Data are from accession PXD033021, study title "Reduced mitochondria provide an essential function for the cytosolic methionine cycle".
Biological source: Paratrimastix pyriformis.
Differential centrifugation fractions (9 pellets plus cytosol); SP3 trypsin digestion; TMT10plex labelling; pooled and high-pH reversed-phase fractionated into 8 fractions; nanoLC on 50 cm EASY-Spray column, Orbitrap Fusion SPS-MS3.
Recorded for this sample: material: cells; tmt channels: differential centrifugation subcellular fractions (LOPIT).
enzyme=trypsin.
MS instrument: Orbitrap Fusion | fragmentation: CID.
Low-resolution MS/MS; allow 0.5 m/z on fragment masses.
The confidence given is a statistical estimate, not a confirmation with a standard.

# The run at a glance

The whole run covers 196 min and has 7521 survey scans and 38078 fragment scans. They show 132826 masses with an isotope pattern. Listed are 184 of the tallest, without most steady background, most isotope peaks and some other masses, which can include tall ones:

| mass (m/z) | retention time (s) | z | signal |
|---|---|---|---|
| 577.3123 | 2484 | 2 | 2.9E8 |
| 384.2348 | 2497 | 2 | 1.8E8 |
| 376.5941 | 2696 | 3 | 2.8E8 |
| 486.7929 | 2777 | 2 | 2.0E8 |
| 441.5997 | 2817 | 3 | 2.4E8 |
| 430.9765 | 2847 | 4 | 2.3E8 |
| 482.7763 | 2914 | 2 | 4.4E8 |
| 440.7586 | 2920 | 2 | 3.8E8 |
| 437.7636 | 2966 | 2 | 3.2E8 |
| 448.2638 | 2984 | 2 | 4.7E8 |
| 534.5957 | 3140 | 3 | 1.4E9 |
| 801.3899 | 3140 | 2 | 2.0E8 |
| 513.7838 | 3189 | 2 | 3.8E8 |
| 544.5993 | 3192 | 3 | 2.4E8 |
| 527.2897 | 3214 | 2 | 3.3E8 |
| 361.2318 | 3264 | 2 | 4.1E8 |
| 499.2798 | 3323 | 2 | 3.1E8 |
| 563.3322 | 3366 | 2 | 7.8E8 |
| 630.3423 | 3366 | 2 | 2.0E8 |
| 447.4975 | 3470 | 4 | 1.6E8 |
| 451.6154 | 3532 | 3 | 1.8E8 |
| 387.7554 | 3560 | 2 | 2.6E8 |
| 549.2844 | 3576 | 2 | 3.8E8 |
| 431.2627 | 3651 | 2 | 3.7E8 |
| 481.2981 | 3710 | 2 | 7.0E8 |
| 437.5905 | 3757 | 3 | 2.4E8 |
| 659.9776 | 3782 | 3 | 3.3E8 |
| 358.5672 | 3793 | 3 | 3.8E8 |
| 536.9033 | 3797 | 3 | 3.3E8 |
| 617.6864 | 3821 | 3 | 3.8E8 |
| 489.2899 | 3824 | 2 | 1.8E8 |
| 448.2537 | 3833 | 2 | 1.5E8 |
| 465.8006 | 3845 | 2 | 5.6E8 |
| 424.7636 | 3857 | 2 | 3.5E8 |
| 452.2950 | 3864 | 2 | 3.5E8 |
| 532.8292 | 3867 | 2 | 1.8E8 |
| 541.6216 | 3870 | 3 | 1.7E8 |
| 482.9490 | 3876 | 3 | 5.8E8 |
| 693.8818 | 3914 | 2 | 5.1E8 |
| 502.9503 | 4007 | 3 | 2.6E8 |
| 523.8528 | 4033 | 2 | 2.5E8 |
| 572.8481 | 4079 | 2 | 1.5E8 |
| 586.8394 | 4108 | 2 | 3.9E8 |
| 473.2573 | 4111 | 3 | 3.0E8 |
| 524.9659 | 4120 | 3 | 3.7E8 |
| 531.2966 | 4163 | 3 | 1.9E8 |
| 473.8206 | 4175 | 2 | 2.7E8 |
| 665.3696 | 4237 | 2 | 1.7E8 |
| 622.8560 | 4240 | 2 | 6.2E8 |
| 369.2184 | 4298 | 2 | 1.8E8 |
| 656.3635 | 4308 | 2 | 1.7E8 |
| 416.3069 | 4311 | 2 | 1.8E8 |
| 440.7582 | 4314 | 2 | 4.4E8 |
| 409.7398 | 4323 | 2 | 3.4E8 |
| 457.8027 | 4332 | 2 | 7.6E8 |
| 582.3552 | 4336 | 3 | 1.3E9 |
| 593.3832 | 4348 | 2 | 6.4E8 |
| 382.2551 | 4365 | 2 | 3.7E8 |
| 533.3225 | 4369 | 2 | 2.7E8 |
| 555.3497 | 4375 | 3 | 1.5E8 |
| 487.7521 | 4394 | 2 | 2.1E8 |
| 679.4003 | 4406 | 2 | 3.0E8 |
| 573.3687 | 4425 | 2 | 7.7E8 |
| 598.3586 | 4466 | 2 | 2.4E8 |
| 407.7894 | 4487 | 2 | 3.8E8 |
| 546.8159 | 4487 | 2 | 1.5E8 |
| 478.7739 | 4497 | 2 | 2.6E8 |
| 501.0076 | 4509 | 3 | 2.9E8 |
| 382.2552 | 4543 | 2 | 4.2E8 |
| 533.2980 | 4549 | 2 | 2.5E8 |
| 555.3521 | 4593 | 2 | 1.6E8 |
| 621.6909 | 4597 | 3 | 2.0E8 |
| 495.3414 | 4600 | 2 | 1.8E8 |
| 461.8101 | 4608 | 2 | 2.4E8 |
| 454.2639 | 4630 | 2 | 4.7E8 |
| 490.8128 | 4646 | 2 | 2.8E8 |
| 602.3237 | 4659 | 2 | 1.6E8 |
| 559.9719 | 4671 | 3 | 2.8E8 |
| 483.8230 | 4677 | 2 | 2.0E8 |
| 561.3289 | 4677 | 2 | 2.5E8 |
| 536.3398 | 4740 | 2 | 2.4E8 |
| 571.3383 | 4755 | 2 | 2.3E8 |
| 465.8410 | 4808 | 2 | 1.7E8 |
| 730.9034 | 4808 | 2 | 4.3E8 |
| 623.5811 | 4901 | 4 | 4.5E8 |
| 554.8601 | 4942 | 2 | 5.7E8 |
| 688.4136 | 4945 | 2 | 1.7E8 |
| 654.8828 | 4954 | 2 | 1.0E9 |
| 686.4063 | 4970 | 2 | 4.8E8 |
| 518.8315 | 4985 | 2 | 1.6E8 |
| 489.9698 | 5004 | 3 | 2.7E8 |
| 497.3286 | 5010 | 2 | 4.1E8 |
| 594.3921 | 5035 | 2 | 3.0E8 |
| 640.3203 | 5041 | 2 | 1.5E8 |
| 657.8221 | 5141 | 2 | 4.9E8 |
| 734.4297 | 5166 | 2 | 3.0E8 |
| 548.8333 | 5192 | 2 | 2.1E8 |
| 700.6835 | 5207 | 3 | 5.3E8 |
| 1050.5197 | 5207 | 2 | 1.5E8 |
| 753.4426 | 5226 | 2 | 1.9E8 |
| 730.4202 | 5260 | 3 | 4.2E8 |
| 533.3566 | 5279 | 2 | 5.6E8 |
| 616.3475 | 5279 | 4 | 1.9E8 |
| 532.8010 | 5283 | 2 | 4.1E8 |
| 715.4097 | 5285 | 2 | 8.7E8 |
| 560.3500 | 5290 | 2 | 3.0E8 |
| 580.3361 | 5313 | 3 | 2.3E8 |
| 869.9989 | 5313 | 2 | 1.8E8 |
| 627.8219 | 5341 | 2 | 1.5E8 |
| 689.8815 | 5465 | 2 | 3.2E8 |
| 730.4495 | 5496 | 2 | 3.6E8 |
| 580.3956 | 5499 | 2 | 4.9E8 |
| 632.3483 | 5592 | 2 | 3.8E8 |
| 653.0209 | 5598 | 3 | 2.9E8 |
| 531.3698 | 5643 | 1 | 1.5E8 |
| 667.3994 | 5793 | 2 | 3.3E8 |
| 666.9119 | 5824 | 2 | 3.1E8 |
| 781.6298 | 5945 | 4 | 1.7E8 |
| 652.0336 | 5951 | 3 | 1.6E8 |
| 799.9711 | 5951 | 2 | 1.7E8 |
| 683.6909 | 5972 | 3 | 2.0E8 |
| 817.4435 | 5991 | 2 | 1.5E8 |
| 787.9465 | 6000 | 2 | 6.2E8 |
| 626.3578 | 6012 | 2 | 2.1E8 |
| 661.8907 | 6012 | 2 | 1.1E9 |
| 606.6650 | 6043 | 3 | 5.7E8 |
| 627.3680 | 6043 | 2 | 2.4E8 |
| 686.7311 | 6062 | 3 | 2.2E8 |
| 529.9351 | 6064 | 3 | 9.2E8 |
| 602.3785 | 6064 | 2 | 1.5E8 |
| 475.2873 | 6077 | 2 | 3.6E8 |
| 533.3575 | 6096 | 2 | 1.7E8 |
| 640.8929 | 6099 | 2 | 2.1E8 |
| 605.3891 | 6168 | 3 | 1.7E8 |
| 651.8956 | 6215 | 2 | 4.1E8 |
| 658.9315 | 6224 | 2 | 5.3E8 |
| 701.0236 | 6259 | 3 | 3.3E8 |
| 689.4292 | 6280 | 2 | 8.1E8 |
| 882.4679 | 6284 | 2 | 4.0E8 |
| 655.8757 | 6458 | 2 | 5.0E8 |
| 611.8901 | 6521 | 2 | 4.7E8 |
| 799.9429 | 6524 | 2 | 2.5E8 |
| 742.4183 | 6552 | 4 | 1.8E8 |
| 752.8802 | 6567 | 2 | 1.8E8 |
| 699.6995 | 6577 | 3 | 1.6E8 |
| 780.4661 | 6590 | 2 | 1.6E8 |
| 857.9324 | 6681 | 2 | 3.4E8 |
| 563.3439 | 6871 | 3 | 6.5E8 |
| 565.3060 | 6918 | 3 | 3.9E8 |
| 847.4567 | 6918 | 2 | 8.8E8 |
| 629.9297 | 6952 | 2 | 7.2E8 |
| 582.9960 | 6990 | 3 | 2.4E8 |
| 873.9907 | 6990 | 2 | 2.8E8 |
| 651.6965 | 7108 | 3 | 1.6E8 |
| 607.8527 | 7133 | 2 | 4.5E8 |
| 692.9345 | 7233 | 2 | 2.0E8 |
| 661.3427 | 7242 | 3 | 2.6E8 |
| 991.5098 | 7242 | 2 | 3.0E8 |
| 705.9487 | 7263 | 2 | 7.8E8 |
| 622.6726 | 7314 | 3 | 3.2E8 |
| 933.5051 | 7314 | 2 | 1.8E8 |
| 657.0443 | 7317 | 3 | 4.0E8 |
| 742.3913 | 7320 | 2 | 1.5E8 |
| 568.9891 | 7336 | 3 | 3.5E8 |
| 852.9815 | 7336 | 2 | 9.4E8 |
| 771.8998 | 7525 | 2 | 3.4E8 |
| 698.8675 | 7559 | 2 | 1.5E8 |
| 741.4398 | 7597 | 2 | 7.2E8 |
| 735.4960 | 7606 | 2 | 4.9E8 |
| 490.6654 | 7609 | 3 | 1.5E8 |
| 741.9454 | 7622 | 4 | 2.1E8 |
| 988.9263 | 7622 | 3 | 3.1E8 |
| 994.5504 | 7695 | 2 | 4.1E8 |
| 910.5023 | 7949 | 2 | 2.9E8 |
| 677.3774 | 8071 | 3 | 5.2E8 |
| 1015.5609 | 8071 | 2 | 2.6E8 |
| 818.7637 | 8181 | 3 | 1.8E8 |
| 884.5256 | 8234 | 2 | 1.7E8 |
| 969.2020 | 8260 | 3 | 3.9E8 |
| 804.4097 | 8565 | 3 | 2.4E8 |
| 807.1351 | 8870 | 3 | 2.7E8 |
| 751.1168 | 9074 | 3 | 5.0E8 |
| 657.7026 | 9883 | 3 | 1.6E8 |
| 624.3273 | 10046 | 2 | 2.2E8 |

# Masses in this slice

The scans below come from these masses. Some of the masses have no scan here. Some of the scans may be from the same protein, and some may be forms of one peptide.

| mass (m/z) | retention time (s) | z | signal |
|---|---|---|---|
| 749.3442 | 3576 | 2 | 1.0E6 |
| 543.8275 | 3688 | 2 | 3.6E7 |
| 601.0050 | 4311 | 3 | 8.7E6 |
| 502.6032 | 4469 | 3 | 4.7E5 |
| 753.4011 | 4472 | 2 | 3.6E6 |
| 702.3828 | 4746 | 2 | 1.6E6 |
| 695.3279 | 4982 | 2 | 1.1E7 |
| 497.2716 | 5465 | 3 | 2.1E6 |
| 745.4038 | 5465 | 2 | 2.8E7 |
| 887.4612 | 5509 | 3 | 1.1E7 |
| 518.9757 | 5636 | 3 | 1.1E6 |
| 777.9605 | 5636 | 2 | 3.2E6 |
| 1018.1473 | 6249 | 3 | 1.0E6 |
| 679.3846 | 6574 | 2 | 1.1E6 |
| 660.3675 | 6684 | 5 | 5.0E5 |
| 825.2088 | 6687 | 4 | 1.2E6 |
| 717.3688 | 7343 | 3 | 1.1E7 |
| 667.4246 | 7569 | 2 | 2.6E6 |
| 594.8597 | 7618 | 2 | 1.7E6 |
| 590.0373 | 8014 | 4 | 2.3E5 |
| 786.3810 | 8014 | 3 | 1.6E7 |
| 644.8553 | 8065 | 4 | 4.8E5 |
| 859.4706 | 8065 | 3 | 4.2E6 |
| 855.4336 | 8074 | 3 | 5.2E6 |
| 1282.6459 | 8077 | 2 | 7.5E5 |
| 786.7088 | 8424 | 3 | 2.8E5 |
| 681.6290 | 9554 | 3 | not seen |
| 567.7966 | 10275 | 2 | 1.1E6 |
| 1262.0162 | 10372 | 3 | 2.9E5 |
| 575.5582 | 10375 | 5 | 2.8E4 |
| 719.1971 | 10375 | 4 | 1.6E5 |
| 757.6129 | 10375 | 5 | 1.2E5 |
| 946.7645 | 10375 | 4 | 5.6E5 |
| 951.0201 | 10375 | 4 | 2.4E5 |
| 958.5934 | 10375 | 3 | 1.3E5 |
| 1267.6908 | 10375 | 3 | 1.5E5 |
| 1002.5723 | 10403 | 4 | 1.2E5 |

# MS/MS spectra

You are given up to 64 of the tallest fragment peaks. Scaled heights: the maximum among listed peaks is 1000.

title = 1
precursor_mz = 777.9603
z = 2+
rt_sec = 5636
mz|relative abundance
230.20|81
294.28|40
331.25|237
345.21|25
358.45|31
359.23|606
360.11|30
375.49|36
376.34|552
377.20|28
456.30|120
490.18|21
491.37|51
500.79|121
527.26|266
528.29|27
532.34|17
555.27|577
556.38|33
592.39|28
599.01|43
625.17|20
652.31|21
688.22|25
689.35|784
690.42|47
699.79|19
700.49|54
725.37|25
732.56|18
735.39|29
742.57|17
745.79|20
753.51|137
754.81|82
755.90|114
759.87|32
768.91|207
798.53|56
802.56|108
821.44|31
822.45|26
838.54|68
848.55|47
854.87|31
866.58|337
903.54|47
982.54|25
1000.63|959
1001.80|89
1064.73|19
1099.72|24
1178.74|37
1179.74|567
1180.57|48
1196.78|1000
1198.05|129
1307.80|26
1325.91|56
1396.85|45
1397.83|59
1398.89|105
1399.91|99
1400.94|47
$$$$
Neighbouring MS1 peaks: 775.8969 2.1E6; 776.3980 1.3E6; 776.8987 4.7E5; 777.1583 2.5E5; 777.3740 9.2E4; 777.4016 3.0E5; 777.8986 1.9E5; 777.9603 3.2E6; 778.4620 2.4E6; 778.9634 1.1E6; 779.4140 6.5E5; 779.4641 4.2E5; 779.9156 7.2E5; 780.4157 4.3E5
Peaks accounted for:
y1: 376.34
y2: 491.37
y3: 592.39
y4: 689.35
y5: 802.56
y6: 903.54
y7: 1000.63
y7²⁺: 500.79
y8: 1099.72
y9: 1196.78
y9²⁺: 599.01
b1: 359.23
b2: 456.30
b3: 555.27
b4: 652.31
b5: 753.51
b6: 866.58
b8: 1064.73
b9: 1179.74
y7-H2O: 982.54
y9-H2O: 1178.74
b5-H2O: 735.39
b6-H2O: 848.55
a1: 331.25
a3: 527.26
a6: 838.54
prec-H2O²⁺: 768.91
b1 iso1: 360.11
y1 iso1: 377.20
b3 iso1: 556.38
y4 iso1: 690.42
y7 iso1: 1001.80
b9 iso1: 1180.57
Candidates, best first:
  [TMT6plex]-EPVPTLPTDK[TMT6plex] - 99%

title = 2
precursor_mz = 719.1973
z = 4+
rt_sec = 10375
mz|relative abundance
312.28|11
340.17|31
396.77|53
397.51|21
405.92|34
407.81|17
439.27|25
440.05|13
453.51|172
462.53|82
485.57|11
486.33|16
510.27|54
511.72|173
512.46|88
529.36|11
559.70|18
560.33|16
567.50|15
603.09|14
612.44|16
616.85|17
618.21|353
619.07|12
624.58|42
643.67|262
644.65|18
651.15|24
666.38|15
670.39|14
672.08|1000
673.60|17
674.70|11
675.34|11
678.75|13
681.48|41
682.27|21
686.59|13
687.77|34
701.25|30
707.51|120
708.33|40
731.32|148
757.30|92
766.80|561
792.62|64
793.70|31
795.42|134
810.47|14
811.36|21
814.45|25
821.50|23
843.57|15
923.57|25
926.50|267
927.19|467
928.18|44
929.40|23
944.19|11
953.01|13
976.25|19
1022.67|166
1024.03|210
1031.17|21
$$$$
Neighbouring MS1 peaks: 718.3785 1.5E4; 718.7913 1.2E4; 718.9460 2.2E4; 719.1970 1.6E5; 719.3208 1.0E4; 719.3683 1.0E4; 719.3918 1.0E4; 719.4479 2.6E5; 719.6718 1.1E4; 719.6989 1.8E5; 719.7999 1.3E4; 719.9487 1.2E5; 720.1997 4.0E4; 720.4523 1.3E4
Peaks accounted for:
y5: 814.45
y9²⁺: 643.67
y10²⁺: 672.08
y11²⁺: 707.51
y12²⁺: 757.30
y13²⁺: 821.50
y15²⁺: 926.50
y15³⁺: 618.21
b4: 624.58
b7: 923.57
b7²⁺: 462.53
b8: 1022.67
b11²⁺: 681.48
b12²⁺: 731.32
b13²⁺: 766.80
b14²⁺: 795.42
b6-H2O: 792.62
b6-H2O iso1: 793.70
Candidates, best first:
  [TMT6plex]-ALPLVSLVPLEVAGPAFRPDLLK[TMT6plex] - 99%

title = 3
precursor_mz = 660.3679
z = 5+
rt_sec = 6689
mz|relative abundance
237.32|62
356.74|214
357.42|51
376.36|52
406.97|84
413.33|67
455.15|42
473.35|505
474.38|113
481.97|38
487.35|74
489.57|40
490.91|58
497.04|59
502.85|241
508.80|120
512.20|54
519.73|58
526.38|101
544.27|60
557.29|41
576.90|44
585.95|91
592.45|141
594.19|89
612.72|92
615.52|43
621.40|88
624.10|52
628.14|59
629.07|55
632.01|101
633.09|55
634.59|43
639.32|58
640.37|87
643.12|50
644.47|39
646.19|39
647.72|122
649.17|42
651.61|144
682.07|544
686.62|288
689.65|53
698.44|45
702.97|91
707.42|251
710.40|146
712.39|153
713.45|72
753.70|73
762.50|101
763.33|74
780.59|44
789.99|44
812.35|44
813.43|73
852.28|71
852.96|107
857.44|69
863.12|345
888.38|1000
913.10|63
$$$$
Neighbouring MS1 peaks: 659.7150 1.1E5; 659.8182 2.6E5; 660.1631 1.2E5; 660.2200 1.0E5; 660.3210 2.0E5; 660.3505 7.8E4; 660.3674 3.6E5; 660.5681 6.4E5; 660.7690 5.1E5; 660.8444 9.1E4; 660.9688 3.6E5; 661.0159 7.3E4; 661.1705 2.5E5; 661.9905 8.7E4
Peaks accounted for:
y1: 376.36
y2: 473.35
y3: 544.27
y5: 712.39
y5²⁺: 356.74
y6: 813.43
y10²⁺: 585.95
y11²⁺: 621.40
y14²⁺: 762.50
b8²⁺: 682.07
b12²⁺: 888.38
y3-H2O: 526.38
y2 iso1: 474.38
y5 iso1: 713.45
Candidates, best first:
  [TMT6plex]-K[TMT6plex]FEDEGVVPPFAPNAAGTAQTPAAPK[TMT6plex] - 99%

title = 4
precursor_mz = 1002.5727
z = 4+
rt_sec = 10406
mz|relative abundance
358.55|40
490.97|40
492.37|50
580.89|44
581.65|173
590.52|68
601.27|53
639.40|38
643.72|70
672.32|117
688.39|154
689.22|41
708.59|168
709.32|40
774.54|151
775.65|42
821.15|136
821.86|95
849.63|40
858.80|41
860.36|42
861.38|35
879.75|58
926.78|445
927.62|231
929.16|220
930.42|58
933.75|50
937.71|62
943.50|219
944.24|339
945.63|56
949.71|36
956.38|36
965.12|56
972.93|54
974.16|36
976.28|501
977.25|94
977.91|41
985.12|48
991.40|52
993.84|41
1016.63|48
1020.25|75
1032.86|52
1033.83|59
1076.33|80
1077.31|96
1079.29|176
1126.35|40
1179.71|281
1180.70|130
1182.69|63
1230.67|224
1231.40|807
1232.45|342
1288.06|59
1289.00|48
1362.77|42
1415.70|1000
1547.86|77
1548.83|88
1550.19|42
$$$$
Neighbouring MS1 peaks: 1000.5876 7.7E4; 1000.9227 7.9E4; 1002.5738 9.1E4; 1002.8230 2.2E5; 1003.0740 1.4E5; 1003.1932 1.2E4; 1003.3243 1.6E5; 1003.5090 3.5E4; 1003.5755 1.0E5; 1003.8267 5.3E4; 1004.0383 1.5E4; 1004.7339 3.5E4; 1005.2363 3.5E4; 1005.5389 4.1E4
Against scan 2, the neutral mass is about 1133.50 Da heavier. The peaks in common include that scan's y10²⁺, y13²⁺ and y15²⁺.
Peaks accounted for:
y10²⁺: 672.32
y13²⁺: 821.86
y15²⁺: 926.78
y16²⁺: 976.28
y17²⁺: 1032.86
y18²⁺: 1076.33
y21²⁺: 1230.67
y21³⁺: 821.15
b4: 601.27
b5: 688.39
b9: 1016.63
b10: 1179.71
b14: 1547.86
b14²⁺: 774.54
b17²⁺: 929.16
b19-H2O²⁺: 1020.25
b5 iso1: 689.22
b10 iso1: 1180.70
b14 iso1: 1548.83
Candidates, best first:
  [TMT6plex]-QAATSPGSSYPSALPLVSLVPLEVAGPAFRPDLLK[TMT6plex] - 90%

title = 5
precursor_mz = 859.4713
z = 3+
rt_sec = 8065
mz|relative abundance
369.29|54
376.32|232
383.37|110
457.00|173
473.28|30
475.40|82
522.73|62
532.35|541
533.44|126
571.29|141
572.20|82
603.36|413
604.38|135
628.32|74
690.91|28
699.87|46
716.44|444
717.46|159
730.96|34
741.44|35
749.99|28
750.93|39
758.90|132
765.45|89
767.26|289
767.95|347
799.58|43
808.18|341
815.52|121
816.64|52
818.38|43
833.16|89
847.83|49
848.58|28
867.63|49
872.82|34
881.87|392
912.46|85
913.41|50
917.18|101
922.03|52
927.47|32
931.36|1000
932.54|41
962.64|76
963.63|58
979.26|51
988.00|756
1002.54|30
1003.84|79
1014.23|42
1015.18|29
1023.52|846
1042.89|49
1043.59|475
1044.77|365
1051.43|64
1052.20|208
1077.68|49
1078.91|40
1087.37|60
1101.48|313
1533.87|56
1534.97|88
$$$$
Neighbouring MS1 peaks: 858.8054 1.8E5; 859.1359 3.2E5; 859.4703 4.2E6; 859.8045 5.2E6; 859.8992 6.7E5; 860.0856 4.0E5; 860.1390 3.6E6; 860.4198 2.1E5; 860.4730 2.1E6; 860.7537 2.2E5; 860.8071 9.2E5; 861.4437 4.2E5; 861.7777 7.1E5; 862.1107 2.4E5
Peaks accounted for:
y1: 376.32
y2: 475.40
y3: 532.35
y4: 603.36
y5: 716.44
y6: 815.52
y7: 962.64
y8: 1077.68
y13: 1533.87
y13²⁺: 767.26
y14²⁺: 833.16
b3: 571.29
b4: 628.32
b5: 765.45
b5²⁺: 383.37
b6: 912.46
b6²⁺: 457.00
b7: 1043.59
b11²⁺: 699.87
b13²⁺: 808.18
b14²⁺: 881.87
b15²⁺: 931.36
b16²⁺: 988.00
b17²⁺: 1023.52
b18²⁺: 1051.43
b19²⁺: 1101.48
b12-H2O²⁺: 741.44
b15-H2O²⁺: 922.03
y13-NH3²⁺ or y13-H2O²⁺: 758.90
y3 iso1: 533.44
y4 iso1: 604.38
y5 iso1: 717.46
y6 iso1: 816.64
b6 iso1: 913.41
y7 iso1: 963.63
b7 iso1: 1044.77
Candidates, best first:
  [TMT6plex]-IIDGHFMPGSNTDFVLAGVK[TMT6plex] - 99%

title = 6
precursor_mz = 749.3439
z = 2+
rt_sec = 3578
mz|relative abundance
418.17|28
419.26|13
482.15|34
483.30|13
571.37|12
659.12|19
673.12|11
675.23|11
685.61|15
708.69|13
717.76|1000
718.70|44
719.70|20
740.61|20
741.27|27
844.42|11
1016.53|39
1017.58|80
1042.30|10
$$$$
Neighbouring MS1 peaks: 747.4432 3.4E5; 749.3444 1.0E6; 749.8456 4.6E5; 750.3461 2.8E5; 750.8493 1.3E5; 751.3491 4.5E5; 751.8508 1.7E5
Peaks accounted for:
y3: 482.15
b6: 844.42
b8: 1016.53
y3 iso1: 483.30
Candidates, best first:
  [TMT6plex]-AGVNIC[Carbamidomethyl]GDM[Oxidation]C[Carbamidomethyl]R - 90%

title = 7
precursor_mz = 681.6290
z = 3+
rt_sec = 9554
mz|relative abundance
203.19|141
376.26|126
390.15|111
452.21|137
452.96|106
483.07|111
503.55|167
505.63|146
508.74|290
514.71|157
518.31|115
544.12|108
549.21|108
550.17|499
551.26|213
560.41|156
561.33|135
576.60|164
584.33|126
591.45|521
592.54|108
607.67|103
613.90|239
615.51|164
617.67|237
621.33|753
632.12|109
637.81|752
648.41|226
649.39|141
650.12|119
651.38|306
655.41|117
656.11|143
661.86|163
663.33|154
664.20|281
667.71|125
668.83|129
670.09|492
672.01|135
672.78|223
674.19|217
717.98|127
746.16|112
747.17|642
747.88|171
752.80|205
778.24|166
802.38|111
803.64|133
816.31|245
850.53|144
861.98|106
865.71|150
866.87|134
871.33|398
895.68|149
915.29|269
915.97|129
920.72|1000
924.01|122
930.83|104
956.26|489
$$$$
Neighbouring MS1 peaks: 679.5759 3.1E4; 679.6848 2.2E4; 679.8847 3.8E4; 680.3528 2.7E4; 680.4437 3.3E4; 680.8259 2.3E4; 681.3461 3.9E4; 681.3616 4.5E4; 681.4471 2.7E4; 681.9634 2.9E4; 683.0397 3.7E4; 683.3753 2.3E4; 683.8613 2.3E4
Peaks accounted for: none made
Candidates, best first: not identified

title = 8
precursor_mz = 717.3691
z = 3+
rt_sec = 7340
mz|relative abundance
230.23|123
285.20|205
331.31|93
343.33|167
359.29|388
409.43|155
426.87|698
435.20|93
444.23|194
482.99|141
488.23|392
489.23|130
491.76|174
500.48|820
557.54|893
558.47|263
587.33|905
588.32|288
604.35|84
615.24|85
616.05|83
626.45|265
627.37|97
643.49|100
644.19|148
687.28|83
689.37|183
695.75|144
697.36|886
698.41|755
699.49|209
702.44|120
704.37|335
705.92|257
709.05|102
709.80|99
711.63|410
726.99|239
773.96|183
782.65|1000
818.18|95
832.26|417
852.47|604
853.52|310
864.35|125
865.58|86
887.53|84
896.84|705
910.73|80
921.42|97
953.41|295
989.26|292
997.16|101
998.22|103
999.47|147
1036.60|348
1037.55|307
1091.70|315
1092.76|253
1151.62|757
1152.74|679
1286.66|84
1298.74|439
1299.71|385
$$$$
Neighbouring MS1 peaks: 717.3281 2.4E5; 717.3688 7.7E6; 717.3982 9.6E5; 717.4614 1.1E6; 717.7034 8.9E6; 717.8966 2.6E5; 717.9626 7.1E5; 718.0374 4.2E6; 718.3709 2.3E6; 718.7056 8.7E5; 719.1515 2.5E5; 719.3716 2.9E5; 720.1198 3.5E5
Peaks accounted for:
y3: 359.29
y4: 488.23
y5: 587.33
y7: 852.47
y7²⁺: 426.87
y8: 999.47
y8²⁺: 500.48
y10²⁺: 615.24
y11: 1286.66
y11²⁺: 644.19
y15²⁺: 910.73
b1: 331.31
b2: 444.23
b3: 557.54
b5: 864.35
b6: 921.42
b7: 1036.60
b8: 1151.62
b9: 1298.74
b11²⁺: 782.65
b12²⁺: 832.26
b13²⁺: 896.84
b14²⁺: 953.41
b13-H2O²⁺: 887.53
prec-H2O³⁺: 711.63
y4 iso1: 489.23
b3 iso1: 558.47
y5 iso1: 588.32
y7 iso1: 853.52
b8 iso1: 1152.74
b9 iso1: 1299.71
Candidates, best first:
  [TMT6plex]-TLLC[Carbamidomethyl]FGDDFHQVELAR - 99%

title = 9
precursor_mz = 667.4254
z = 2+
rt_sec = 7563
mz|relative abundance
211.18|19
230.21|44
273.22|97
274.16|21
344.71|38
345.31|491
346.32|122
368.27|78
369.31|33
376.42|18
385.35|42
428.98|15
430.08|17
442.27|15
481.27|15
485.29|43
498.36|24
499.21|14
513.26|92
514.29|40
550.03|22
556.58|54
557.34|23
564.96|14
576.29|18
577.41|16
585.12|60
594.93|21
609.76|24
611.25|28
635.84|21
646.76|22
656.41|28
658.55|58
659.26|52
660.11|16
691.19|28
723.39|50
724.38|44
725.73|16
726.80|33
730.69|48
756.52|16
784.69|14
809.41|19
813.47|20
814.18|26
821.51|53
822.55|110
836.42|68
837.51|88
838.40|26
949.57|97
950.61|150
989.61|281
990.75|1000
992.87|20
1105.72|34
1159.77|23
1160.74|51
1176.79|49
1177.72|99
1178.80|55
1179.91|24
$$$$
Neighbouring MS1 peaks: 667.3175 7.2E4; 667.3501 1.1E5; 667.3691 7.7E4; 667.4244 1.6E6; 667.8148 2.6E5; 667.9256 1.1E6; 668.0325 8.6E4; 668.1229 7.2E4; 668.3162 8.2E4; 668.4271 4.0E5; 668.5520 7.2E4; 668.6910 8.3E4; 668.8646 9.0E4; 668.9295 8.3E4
Peaks accounted for:
y3: 385.35
y4: 498.36
y7: 821.51
y9: 989.61
b1: 345.31
b2: 442.27
b3: 513.26
b5: 723.39
b6: 836.42
b7: 949.57
b9: 1159.77
y3-NH3: 368.27
a3: 485.29
prec-H2O²⁺: 658.55
b3 iso1: 514.29
Candidates, best first:
  [TMT6plex]-DPAPLLLPLR - 99%

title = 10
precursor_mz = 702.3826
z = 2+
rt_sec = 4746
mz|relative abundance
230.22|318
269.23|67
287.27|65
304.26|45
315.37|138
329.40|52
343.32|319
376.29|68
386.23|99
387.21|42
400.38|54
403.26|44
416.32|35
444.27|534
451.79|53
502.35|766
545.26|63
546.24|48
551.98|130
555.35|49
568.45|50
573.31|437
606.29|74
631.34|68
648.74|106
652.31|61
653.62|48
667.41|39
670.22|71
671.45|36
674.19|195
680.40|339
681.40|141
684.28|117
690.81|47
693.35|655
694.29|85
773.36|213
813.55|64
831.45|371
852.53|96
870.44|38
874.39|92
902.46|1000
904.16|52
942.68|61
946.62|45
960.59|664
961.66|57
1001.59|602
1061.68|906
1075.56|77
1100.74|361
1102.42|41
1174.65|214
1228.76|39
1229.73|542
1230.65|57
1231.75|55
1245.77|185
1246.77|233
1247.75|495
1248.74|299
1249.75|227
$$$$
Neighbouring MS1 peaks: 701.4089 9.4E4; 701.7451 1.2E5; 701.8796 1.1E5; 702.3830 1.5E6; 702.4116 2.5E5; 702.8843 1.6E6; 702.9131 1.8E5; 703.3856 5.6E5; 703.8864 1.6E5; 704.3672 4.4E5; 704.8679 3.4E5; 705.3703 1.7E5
Peaks accounted for:
y2: 304.26
y3: 403.26
y4: 502.35
y5: 631.34
y7: 831.45
y8: 960.59
y9: 1061.68
b1: 343.32
b2: 444.27
b3: 573.31
b5: 773.36
b6: 902.46
b7: 1001.59
b8: 1100.74
b9: 1229.73
y2-NH3: 287.27
y3-NH3: 386.23
y7-H2O: 813.55
b3-H2O: 555.35
a1: 315.37
a3: 545.26
b4-H2O or y6-H2O: 684.28
prec-H2O²⁺: 693.35
y8 iso1: 961.66
b9 iso1: 1230.65
Candidates, best first:
  [TMT6plex]-LTEEAEVVER - 99%

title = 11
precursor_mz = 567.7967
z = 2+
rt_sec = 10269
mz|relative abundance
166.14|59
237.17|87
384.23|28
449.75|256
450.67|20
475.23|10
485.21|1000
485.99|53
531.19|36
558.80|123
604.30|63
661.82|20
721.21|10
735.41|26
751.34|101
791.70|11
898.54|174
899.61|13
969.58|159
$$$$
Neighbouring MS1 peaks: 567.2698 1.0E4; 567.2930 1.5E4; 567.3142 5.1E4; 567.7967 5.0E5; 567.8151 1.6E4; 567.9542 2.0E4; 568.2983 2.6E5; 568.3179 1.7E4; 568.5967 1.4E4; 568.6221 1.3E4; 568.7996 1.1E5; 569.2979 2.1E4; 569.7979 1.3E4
Peaks accounted for:
y1: 166.14
y2: 237.17
y3: 384.23
y4: 531.19
b3: 604.30
b4: 751.34
b5: 898.54
b6: 969.58
b2-H2O: 485.21
a2: 475.23
prec-H2O²⁺: 558.80
b5 iso1: 899.61
Candidates, best first:
  [TMT6plex]-C[Carbamidomethyl]LTFFAF - 98%

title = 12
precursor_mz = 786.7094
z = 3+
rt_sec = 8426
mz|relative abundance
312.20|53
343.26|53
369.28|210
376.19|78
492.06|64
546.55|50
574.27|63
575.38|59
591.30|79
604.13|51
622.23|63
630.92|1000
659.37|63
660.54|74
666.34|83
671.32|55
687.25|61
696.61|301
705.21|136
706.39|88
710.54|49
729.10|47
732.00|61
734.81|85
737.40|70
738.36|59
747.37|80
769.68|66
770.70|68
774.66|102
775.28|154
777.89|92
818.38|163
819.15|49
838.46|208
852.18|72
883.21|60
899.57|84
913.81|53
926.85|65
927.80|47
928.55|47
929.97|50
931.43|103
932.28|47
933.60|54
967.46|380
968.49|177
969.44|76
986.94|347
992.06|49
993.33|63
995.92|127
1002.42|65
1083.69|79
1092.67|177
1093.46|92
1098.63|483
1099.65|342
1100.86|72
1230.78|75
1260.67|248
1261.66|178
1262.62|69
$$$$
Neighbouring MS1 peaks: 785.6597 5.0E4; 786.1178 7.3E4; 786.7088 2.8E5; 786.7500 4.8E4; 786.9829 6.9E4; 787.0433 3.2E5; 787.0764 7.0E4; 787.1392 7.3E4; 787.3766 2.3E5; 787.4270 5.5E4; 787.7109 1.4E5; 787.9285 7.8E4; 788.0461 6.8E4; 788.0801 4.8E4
Peaks accounted for: none made
Candidates, best first: no reliable match

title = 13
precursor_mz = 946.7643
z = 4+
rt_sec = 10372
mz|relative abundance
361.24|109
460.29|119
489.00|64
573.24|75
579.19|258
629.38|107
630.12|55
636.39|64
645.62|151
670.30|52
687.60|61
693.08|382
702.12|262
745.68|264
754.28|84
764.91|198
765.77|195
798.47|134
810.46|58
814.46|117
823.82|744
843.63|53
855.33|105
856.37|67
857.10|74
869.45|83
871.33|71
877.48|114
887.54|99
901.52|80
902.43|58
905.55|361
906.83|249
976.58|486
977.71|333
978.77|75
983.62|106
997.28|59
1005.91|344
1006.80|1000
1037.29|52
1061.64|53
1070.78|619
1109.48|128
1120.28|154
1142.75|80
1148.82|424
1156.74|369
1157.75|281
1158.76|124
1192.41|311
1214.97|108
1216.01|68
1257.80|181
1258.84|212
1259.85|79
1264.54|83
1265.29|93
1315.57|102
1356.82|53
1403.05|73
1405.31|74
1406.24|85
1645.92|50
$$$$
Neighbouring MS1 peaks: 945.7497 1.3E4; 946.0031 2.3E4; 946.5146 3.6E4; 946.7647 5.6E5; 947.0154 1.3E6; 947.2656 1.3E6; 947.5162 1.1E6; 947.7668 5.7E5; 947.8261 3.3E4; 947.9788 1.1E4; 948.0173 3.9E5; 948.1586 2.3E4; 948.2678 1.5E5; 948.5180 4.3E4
Peaks accounted for:
y2: 361.24
y3: 460.29
y4: 573.24
y7: 814.46
y8: 901.52
y11: 1156.74
y11²⁺: 579.19
y12: 1257.80
y12²⁺: 629.38
y13: 1356.82
y20²⁺: 1005.91
b7: 905.55
b8: 976.58
b8²⁺: 489.00
b11²⁺: 645.62
b12: 1403.05
b12²⁺: 702.12
b13²⁺: 745.68
b15: 1645.92
b15²⁺: 823.82
b19²⁺: 1037.29
b23²⁺: 1214.97
b24²⁺: 1264.54
y20-H2O²⁺: 997.28
b5-H2O: 687.60
a7: 877.48
b7-H2O or b16²⁺: 887.54
y8 iso1: 902.43
b8 iso1: 977.71
y11 iso1: 1157.75
Candidates, best first:
  [TMT6plex]-GLFGTTVAPDTLSGVQPMAGGQLVTPSASGALLVWR - 90%

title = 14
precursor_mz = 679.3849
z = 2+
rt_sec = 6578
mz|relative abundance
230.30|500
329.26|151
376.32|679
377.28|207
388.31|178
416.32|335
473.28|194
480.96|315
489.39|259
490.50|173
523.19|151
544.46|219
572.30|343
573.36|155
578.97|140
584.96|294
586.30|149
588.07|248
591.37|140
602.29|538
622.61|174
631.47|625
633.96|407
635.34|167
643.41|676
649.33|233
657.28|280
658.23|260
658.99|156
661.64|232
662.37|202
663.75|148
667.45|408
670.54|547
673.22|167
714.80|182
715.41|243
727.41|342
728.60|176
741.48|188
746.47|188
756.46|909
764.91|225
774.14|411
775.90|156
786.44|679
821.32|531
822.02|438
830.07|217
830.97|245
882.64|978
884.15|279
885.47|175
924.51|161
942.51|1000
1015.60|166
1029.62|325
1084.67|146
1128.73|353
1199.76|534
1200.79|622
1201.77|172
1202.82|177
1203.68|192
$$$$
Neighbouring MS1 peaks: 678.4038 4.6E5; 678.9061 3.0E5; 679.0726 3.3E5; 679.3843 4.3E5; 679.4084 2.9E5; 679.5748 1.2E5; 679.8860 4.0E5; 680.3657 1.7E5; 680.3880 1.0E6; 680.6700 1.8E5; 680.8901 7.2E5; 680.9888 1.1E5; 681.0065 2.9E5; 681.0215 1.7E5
Peaks accounted for:
y5: 602.29
y6: 715.41
y7: 786.44
y8: 885.47
y9: 942.51
b1: 416.32
b2: 473.28
b3: 572.30
b4: 643.41
b5: 756.46
b7: 924.51
b8: 1084.67
a1: 388.31
a3: 544.46
prec-H2O²⁺: 670.54
b3 iso1: 573.36
Candidates, best first:
  [TMT6plex]-WGVALPAC[Carbamidomethyl]VR - 98%

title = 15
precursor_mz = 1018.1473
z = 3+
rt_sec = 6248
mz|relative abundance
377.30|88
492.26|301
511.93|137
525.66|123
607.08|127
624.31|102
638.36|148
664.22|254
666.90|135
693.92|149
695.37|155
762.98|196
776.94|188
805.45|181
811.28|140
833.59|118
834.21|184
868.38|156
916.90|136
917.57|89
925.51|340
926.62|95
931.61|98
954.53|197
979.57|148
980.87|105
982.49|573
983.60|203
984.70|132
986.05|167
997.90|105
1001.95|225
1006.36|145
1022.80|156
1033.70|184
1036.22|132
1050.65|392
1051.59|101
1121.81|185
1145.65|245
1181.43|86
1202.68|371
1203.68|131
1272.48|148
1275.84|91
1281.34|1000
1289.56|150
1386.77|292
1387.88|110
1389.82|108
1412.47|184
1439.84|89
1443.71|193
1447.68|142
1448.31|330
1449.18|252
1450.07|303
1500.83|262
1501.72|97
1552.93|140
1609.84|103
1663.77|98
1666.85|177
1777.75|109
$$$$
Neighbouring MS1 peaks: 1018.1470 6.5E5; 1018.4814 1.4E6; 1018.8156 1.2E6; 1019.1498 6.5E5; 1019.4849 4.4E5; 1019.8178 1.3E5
Peaks accounted for:
y8: 664.22
y9: 811.28
y10: 868.38
y11: 925.51
y12: 982.49
y13: 1145.65
y14: 1202.68
y15: 1289.56
y16: 1386.77
y16²⁺: 693.92
y17: 1443.71
y18: 1500.83
y19: 1663.77
y21: 1777.75
y23²⁺: 1001.95
y28²⁺: 1281.34
b1: 377.30
b2: 492.26
b6: 979.57
b7: 1050.65
b9: 1275.84
b9²⁺: 638.36
b10²⁺: 666.90
b11: 1389.82
b11²⁺: 695.37
b12: 1552.93
b12²⁺: 776.94
b13: 1609.84
b13²⁺: 805.45
b14: 1666.85
b14²⁺: 834.21
b17²⁺: 954.53
b18²⁺: 1036.22
b21²⁺: 1121.81
b29²⁺: 1439.84
b7-NH3: 1033.70
y11 iso1: 926.62
y12 iso1: 983.60
b7 iso1: 1051.59
y14 iso1: 1203.68
y16 iso1: 1387.88
y18 iso1: 1501.72
Candidates, best first:
  [TMT6plex]-FDRPYAAPQGGYGGPSGYGGGFGGGFGGGR - 99%

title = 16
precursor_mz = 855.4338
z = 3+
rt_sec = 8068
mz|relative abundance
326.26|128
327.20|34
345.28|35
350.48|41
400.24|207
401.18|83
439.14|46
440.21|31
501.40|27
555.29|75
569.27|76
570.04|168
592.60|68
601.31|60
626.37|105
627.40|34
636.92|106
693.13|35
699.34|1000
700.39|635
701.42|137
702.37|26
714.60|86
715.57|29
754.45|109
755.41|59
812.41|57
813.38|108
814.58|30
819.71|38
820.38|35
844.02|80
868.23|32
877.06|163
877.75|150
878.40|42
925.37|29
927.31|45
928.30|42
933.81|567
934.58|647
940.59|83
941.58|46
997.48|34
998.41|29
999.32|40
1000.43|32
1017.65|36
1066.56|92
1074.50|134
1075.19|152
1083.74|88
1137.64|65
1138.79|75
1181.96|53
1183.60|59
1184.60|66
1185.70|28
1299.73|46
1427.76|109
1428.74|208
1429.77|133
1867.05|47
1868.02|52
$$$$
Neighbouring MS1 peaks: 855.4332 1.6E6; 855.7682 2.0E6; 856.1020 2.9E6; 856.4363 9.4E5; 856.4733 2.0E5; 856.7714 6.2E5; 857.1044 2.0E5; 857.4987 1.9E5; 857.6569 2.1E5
Peaks accounted for:
y4: 400.24
y5: 501.40
y7: 699.34
y8: 812.41
y11: 1137.64
y11²⁺: 569.27
y15²⁺: 813.38
y16²⁺: 877.75
b1: 345.28
b3: 555.29
b4: 626.37
b5: 754.45
b7: 940.59
b8: 997.48
b9: 1183.60
b11: 1427.76
b11²⁺: 714.60
b14²⁺: 877.06
b15²⁺: 933.81
b18-H2O²⁺ or b18-NH3²⁺: 1074.50
b4 iso1: 627.40
b5 iso1: 755.41
b7 iso1: 941.58
Candidates, best first:
  [TMT6plex]-DPLAQGEGWDEPLDIPTTPAGR - 99%

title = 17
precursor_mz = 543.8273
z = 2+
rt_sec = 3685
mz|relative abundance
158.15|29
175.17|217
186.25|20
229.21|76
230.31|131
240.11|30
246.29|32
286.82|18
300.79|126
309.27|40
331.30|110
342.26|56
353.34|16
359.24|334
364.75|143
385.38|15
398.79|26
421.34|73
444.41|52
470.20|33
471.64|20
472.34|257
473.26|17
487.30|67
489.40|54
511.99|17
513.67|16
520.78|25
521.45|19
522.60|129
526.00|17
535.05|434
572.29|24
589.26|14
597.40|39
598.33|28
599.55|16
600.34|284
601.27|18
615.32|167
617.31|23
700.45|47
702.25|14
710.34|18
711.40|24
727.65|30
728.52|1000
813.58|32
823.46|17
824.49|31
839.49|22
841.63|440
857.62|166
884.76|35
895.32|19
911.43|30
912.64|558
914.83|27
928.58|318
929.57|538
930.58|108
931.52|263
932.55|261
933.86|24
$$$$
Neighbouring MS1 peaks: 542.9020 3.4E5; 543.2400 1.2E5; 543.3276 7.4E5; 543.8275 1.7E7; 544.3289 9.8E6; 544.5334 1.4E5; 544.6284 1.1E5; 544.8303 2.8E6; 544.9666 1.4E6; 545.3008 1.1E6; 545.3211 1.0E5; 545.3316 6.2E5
Peaks accounted for:
y1: 175.17
y2: 246.29
y4: 487.30
y5: 615.32
y6: 728.52
y6²⁺: 364.75
b2: 472.34
b3: 600.34
b5: 841.63
b6: 912.64
y1-NH3: 158.15
y2-NH3: 229.21
y3-NH3: 342.26
y5-H2O: 597.40
b5-NH3: 824.49
a1: 331.30
a2: 444.41
a4: 700.45
a5: 813.58
y3 or b1: 359.24
prec-H2O²⁺: 535.05
b2 iso1: 473.26
b3 iso1: 601.27
Candidates, best first:
  [TMT6plex]-EIQQLAR - 99%

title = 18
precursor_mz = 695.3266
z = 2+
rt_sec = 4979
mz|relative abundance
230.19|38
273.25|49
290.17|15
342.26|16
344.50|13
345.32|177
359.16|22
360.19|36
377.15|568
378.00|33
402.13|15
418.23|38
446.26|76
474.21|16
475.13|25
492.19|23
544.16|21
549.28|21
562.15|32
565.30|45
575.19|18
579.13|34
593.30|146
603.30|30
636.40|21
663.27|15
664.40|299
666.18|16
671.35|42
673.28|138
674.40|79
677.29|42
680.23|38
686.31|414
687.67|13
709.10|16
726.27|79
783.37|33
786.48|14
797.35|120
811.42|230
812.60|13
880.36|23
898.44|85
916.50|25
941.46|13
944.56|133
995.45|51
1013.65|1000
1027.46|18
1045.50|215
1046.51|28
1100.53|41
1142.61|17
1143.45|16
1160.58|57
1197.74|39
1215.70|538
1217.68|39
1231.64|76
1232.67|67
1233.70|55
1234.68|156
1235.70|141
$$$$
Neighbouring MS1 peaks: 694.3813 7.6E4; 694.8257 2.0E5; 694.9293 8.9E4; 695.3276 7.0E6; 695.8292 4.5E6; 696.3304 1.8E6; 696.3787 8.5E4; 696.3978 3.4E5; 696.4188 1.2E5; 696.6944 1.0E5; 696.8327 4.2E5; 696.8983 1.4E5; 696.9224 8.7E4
Peaks accounted for:
y2: 290.17
y3: 377.15
y4: 492.19
y5: 579.13
y6: 726.27
y7: 797.35
y8: 944.56
y9: 1045.50
b1: 345.32
b2: 446.26
b3: 593.30
b4: 664.40
b5: 811.42
b6: 898.44
b7: 1013.65
b8: 1100.53
b9: 1215.70
y3-H2O: 359.16
y3-NH3: 360.19
y4-NH3: 475.13
y5-NH3: 562.15
y9-H2O: 1027.46
b6-H2O: 880.36
b7-H2O: 995.45
a2: 418.23
a3: 565.30
a4: 636.40
prec-H2O²⁺: 686.31
y3 iso1: 378.00
b5 iso1: 812.60
y9 iso1: 1046.51
Candidates, best first:
  [TMT6plex]-DTFAFSDSDR - 99%

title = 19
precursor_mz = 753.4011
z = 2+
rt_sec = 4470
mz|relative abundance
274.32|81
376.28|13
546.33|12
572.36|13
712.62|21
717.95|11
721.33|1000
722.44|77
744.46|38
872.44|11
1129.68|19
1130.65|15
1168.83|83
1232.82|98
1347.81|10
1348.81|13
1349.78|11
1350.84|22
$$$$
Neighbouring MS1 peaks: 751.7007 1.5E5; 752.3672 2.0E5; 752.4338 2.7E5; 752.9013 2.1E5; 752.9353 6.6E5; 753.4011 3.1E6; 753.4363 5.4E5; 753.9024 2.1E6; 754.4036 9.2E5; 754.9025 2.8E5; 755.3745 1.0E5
Peaks accounted for:
y2: 274.32
b10: 1232.82
Candidates, best first:
  [TMT6plex]-M[Oxidation]SGLGANLQDVR - 90%

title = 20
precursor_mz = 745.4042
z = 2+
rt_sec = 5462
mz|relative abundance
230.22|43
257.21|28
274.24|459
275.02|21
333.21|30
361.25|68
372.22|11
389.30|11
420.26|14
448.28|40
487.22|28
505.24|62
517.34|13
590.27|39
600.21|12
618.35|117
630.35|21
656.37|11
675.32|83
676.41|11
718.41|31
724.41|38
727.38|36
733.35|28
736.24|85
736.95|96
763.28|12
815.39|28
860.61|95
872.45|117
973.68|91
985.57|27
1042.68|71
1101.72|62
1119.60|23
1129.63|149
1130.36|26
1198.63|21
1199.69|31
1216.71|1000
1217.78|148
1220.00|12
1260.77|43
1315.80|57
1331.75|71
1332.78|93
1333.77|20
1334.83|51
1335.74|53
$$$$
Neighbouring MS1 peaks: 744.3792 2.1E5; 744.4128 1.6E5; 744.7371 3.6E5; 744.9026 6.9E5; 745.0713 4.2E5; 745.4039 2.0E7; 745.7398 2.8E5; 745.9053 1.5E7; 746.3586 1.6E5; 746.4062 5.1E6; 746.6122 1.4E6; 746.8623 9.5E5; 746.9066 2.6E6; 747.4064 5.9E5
Peaks accounted for:
y2: 274.24
y3: 389.30
y4: 517.34
y5: 630.35
y7: 815.39
y8: 872.45
y9: 985.57
y10: 1042.68
y11: 1129.63
b1: 361.25
b2: 448.28
b3: 505.24
b4: 618.35
b5: 675.32
b7: 860.61
b8: 973.68
b9: 1101.72
b10: 1216.71
b11: 1315.80
y2-NH3: 257.21
y6-NH3: 727.38
b3-H2O: 487.22
b10-H2O: 1198.63
b10-NH3: 1199.69
a1: 333.21
a2: 420.26
a4: 590.27
a6: 718.41
prec-H2O²⁺: 736.24
b5 iso1: 676.41
b10 iso1: 1217.78
Candidates, best first:
  [TMT6plex]-MSGLGANLQDVR - 99%

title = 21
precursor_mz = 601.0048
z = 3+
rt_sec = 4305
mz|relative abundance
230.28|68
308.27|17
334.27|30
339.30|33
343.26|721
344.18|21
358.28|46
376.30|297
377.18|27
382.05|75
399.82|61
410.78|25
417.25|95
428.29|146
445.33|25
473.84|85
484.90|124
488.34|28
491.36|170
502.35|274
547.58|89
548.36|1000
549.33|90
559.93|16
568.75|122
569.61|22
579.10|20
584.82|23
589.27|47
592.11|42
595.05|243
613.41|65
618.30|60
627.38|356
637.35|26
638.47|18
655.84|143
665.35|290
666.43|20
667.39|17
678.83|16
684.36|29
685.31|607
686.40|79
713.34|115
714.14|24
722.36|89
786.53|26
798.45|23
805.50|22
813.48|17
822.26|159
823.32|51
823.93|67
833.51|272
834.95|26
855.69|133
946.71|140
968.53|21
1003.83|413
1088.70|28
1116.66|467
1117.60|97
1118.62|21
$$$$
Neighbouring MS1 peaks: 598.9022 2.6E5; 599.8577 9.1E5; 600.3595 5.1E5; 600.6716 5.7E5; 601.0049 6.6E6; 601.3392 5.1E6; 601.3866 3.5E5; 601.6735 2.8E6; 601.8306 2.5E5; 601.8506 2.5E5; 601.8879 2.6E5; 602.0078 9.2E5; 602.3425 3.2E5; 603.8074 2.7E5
Peaks accounted for:
y1: 376.30
y2: 491.36
y3: 548.36
y4: 685.31
y4²⁺: 343.26
y5: 798.45
y5²⁺: 399.82
y7: 968.53
y7²⁺: 484.90
y9²⁺: 568.75
y12²⁺: 722.36
b2: 445.33
b3: 502.35
b4: 665.35
b6: 833.51
b7: 946.71
b7²⁺: 473.84
b9: 1116.66
b10²⁺: 627.38
b11²⁺: 655.84
b6²⁺ or a2: 417.25
y6²⁺ or b2-NH3: 428.29
b12²⁺ or y12-H2O²⁺: 713.34
prec-H2O³⁺: 595.05
y1 iso1: 377.18
y3 iso1: 549.33
b4 iso1: 666.43
y4 iso1: 686.40
b9 iso1: 1117.60
Candidates, best first:
  [TMT6plex]-QSGYPALGIHGDK[TMT6plex] - 99%

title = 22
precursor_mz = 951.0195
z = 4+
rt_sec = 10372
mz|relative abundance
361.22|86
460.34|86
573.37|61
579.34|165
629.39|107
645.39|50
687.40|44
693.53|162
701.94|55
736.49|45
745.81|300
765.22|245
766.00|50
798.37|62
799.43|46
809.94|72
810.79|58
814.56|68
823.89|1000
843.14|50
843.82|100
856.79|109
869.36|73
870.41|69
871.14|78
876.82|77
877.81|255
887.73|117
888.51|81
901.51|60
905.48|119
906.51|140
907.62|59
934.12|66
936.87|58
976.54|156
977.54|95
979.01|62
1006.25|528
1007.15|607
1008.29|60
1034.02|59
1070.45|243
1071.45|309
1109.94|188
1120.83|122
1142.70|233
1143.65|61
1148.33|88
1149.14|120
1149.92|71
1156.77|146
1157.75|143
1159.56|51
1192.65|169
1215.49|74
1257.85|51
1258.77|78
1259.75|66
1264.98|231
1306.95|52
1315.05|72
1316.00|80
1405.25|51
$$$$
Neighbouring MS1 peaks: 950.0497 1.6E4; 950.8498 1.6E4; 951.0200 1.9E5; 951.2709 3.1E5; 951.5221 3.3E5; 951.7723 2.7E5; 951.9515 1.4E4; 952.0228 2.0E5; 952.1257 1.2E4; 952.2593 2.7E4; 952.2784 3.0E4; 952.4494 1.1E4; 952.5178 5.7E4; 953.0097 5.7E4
Peaks accounted for:
y2: 361.22
y3: 460.34
y4: 573.37
y7: 814.56
y8: 901.51
y11: 1156.77
y12: 1257.85
y12²⁺: 629.39
y17²⁺: 856.79
y26²⁺: 1306.95
b7: 905.48
b8: 976.54
b13²⁺: 745.81
b15²⁺: 823.89
b5-H2O: 687.40
b16²⁺ or b7-H2O: 887.73
b8 iso1: 977.54
Candidates, best first:
  [TMT6plex]-GLFGTTVAPDTLSGVQPM[Oxidation]AGGQLVTPSASGALLVWR as its M+1 isotope - 85%

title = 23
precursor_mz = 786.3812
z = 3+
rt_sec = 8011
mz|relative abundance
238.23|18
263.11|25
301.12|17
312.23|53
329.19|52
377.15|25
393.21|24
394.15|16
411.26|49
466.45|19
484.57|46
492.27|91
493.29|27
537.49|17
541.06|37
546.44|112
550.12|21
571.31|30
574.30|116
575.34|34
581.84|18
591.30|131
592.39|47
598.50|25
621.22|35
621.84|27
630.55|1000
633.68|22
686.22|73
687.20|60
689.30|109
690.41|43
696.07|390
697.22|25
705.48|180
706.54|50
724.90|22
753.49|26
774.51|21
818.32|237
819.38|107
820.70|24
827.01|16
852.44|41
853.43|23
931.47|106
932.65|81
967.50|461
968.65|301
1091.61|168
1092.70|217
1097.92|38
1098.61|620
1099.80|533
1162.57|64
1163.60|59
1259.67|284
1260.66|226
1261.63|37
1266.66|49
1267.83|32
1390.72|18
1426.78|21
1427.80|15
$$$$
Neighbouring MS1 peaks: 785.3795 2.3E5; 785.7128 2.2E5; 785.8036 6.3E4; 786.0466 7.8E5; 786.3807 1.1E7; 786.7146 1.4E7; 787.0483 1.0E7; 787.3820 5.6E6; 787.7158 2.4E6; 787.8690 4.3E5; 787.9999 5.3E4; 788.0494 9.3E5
Peaks accounted for:
y2: 312.23
y3: 411.26
y4: 574.30
y5: 689.30
y6: 818.32
y7: 931.47
y8: 1091.61
y8²⁺: 546.44
y9: 1162.57
y10: 1259.67
y10²⁺: 630.55
y11: 1390.72
y11²⁺: 696.07
y12²⁺: 753.49
b2: 492.27
b3: 591.30
b4: 705.48
b5: 852.44
b6: 967.50
b7: 1098.61
b8²⁺: 598.50
b9: 1266.66
b10: 1426.78
b2 iso1: 493.29
y4 iso1: 575.34
b3 iso1: 592.39
y5 iso1: 690.41
b4 iso1: 706.54
y6 iso1: 819.38
b5 iso1: 853.43
y7 iso1: 932.65
b6 iso1: 968.65
b7 iso1: 1099.80
y9 iso1: 1163.60
y10 iso1: 1260.66
b9 iso1: 1267.83
b10 iso1: 1427.80
Candidates, best first:
  [TMT6plex]-YVVNFDMPAC[Carbamidomethyl]IEDYVHR - 99%

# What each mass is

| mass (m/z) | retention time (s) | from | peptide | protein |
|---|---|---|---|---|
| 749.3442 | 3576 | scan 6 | [TMT6plex]-AGVNIC[Carbamidomethyl]GDM[Oxidation]C[Carbamidomethyl]R | BRCT domain-containing protein (A0ABQ8UT53) |
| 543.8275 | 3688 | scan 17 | [TMT6plex]-EIQQLAR | RNA helicase (A0ABQ8UQV3) |
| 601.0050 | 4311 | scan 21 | [TMT6plex]-QSGYPALGIHGDK[TMT6plex] | RNA helicase (A0ABQ8UQV3) |
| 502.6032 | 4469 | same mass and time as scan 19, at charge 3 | [TMT6plex]-M[Oxidation]SGLGANLQDVR | RNA helicase (A0ABQ8UQV3) |
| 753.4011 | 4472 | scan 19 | [TMT6plex]-M[Oxidation]SGLGANLQDVR | RNA helicase (A0ABQ8UQV3) |
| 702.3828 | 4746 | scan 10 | [TMT6plex]-LTEEAEVVER | Microtubule-associated protein (A0ABQ8USV7) |
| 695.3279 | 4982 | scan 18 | [TMT6plex]-DTFAFSDSDR | BRCT domain-containing protein (A0ABQ8UT53) |
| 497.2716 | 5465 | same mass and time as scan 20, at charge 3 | [TMT6plex]-MSGLGANLQDVR | RNA helicase (A0ABQ8UQV3) |
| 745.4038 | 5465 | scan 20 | [TMT6plex]-MSGLGANLQDVR | RNA helicase (A0ABQ8UQV3) |
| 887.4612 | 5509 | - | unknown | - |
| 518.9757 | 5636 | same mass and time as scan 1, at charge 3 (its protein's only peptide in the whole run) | [TMT6plex]-EPVPTLPTDK[TMT6plex] | mitogen-activated protein kinase kinase (A0ABQ8ULM3) (rests on one peptide) |
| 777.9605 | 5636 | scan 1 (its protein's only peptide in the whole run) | [TMT6plex]-EPVPTLPTDK[TMT6plex] | mitogen-activated protein kinase kinase (A0ABQ8ULM3) (rests on one peptide) |
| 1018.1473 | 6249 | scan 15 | [TMT6plex]-FDRPYAAPQGGYGGPSGYGGGFGGGFGGGR | RNA helicase (A0ABQ8UQV3) |
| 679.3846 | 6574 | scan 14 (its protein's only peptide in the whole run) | [TMT6plex]-WGVALPAC[Carbamidomethyl]VR | Cation channel sperm-associated protein subunit gamma (A0ABQ8UQN5) (rests on one peptide) |
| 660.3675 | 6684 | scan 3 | [TMT6plex]-K[TMT6plex]FEDEGVVPPFAPNAAGTAQTPAAPK[TMT6plex] | BRCT domain-containing protein (A0ABQ8UT53) |
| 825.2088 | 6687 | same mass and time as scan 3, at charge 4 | [TMT6plex]-K[TMT6plex]FEDEGVVPPFAPNAAGTAQTPAAPK[TMT6plex] | BRCT domain-containing protein (A0ABQ8UT53) |
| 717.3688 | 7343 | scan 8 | [TMT6plex]-TLLC[Carbamidomethyl]FGDDFHQVELAR | Microtubule-associated protein (A0ABQ8USV7) |
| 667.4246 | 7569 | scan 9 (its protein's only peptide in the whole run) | [TMT6plex]-DPAPLLLPLR | tetrahydrofolate synthase (A0ABQ8UTY6) (rests on one peptide) |
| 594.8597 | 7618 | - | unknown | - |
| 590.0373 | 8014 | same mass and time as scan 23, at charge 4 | [TMT6plex]-YVVNFDMPAC[Carbamidomethyl]IEDYVHR | RNA helicase (A0ABQ8UQV3) |
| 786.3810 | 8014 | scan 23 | [TMT6plex]-YVVNFDMPAC[Carbamidomethyl]IEDYVHR | RNA helicase (A0ABQ8UQV3) |
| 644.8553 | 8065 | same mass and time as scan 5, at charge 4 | [TMT6plex]-IIDGHFMPGSNTDFVLAGVK[TMT6plex] | Microtubule-associated protein (A0ABQ8USV7) |
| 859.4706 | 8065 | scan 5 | [TMT6plex]-IIDGHFMPGSNTDFVLAGVK[TMT6plex] | Microtubule-associated protein (A0ABQ8USV7) |
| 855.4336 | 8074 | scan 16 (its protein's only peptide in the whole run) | [TMT6plex]-DPLAQGEGWDEPLDIPTTPAGR | Uncharacterized protein (A0ABQ8UD55) (rests on one peptide) |
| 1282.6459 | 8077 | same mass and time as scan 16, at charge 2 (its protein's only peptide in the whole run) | [TMT6plex]-DPLAQGEGWDEPLDIPTTPAGR | Uncharacterized protein (A0ABQ8UD55) (rests on one peptide) |
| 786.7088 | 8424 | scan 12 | unknown | - |
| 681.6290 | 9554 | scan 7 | unknown | - |
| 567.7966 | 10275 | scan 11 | [TMT6plex]-C[Carbamidomethyl]LTFFAF | Microtubule-associated protein (A0ABQ8USV7) |
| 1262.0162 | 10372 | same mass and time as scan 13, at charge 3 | [TMT6plex]-GLFGTTVAPDTLSGVQPMAGGQLVTPSASGALLVWR | Microtubule-associated protein (A0ABQ8USV7) |
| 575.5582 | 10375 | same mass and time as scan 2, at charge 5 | [TMT6plex]-ALPLVSLVPLEVAGPAFRPDLLK[TMT6plex] | E3 ubiquitin-protein ligase listerin (A0ABQ8UT10) |
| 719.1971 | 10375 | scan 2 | [TMT6plex]-ALPLVSLVPLEVAGPAFRPDLLK[TMT6plex] | E3 ubiquitin-protein ligase listerin (A0ABQ8UT10) |
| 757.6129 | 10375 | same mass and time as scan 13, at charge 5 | [TMT6plex]-GLFGTTVAPDTLSGVQPMAGGQLVTPSASGALLVWR | Microtubule-associated protein (A0ABQ8USV7) |
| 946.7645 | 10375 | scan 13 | [TMT6plex]-GLFGTTVAPDTLSGVQPMAGGQLVTPSASGALLVWR | Microtubule-associated protein (A0ABQ8USV7) |
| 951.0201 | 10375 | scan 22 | [TMT6plex]-GLFGTTVAPDTLSGVQPM[Oxidation]AGGQLVTPSASGALLVWR as its M+1 isotope | Microtubule-associated protein (A0ABQ8USV7) |
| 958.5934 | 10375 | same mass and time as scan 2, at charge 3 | [TMT6plex]-ALPLVSLVPLEVAGPAFRPDLLK[TMT6plex] | E3 ubiquitin-protein ligase listerin (A0ABQ8UT10) |
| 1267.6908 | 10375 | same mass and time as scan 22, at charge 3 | [TMT6plex]-GLFGTTVAPDTLSGVQPM[Oxidation]AGGQLVTPSASGALLVWR as its M+1 isotope | Microtubule-associated protein (A0ABQ8USV7) |
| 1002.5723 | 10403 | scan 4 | [TMT6plex]-QAATSPGSSYPSALPLVSLVPLEVAGPAFRPDLLK[TMT6plex] | E3 ubiquitin-protein ligase listerin (A0ABQ8UT10) |

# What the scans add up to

- Scans 2 and 4: 2 peptides of E3 ubiquitin-protein ligase listerin (PAPYR_2248, A0ABQ8UT10). These scans cover residues 333-367 of its 438 residues.
- Scans 3, 6 and 18: 3 peptides of BRCT domain-containing protein (PAPYR_918, A0ABQ8UT53). These scans cover residues 66-76, 85-94 and 285-310 of its 436 residues.
- Scans 5, 8, 10, 11, 13 and 22: 5 peptides of Microtubule-associated protein (PAPYR_3485, A0ABQ8USV7). These scans cover residues 116-125, 324-350, 360-395 and 778-793 of its 841 residues.
- Scans 15, 17, 19, 20, 21 and 23: 5 peptides of RNA helicase (PAPYR_3459, A0ABQ8UQV3). These scans cover residues 70-99, 104-115, 356-362, 433-445 and 482-498 of its 647 residues.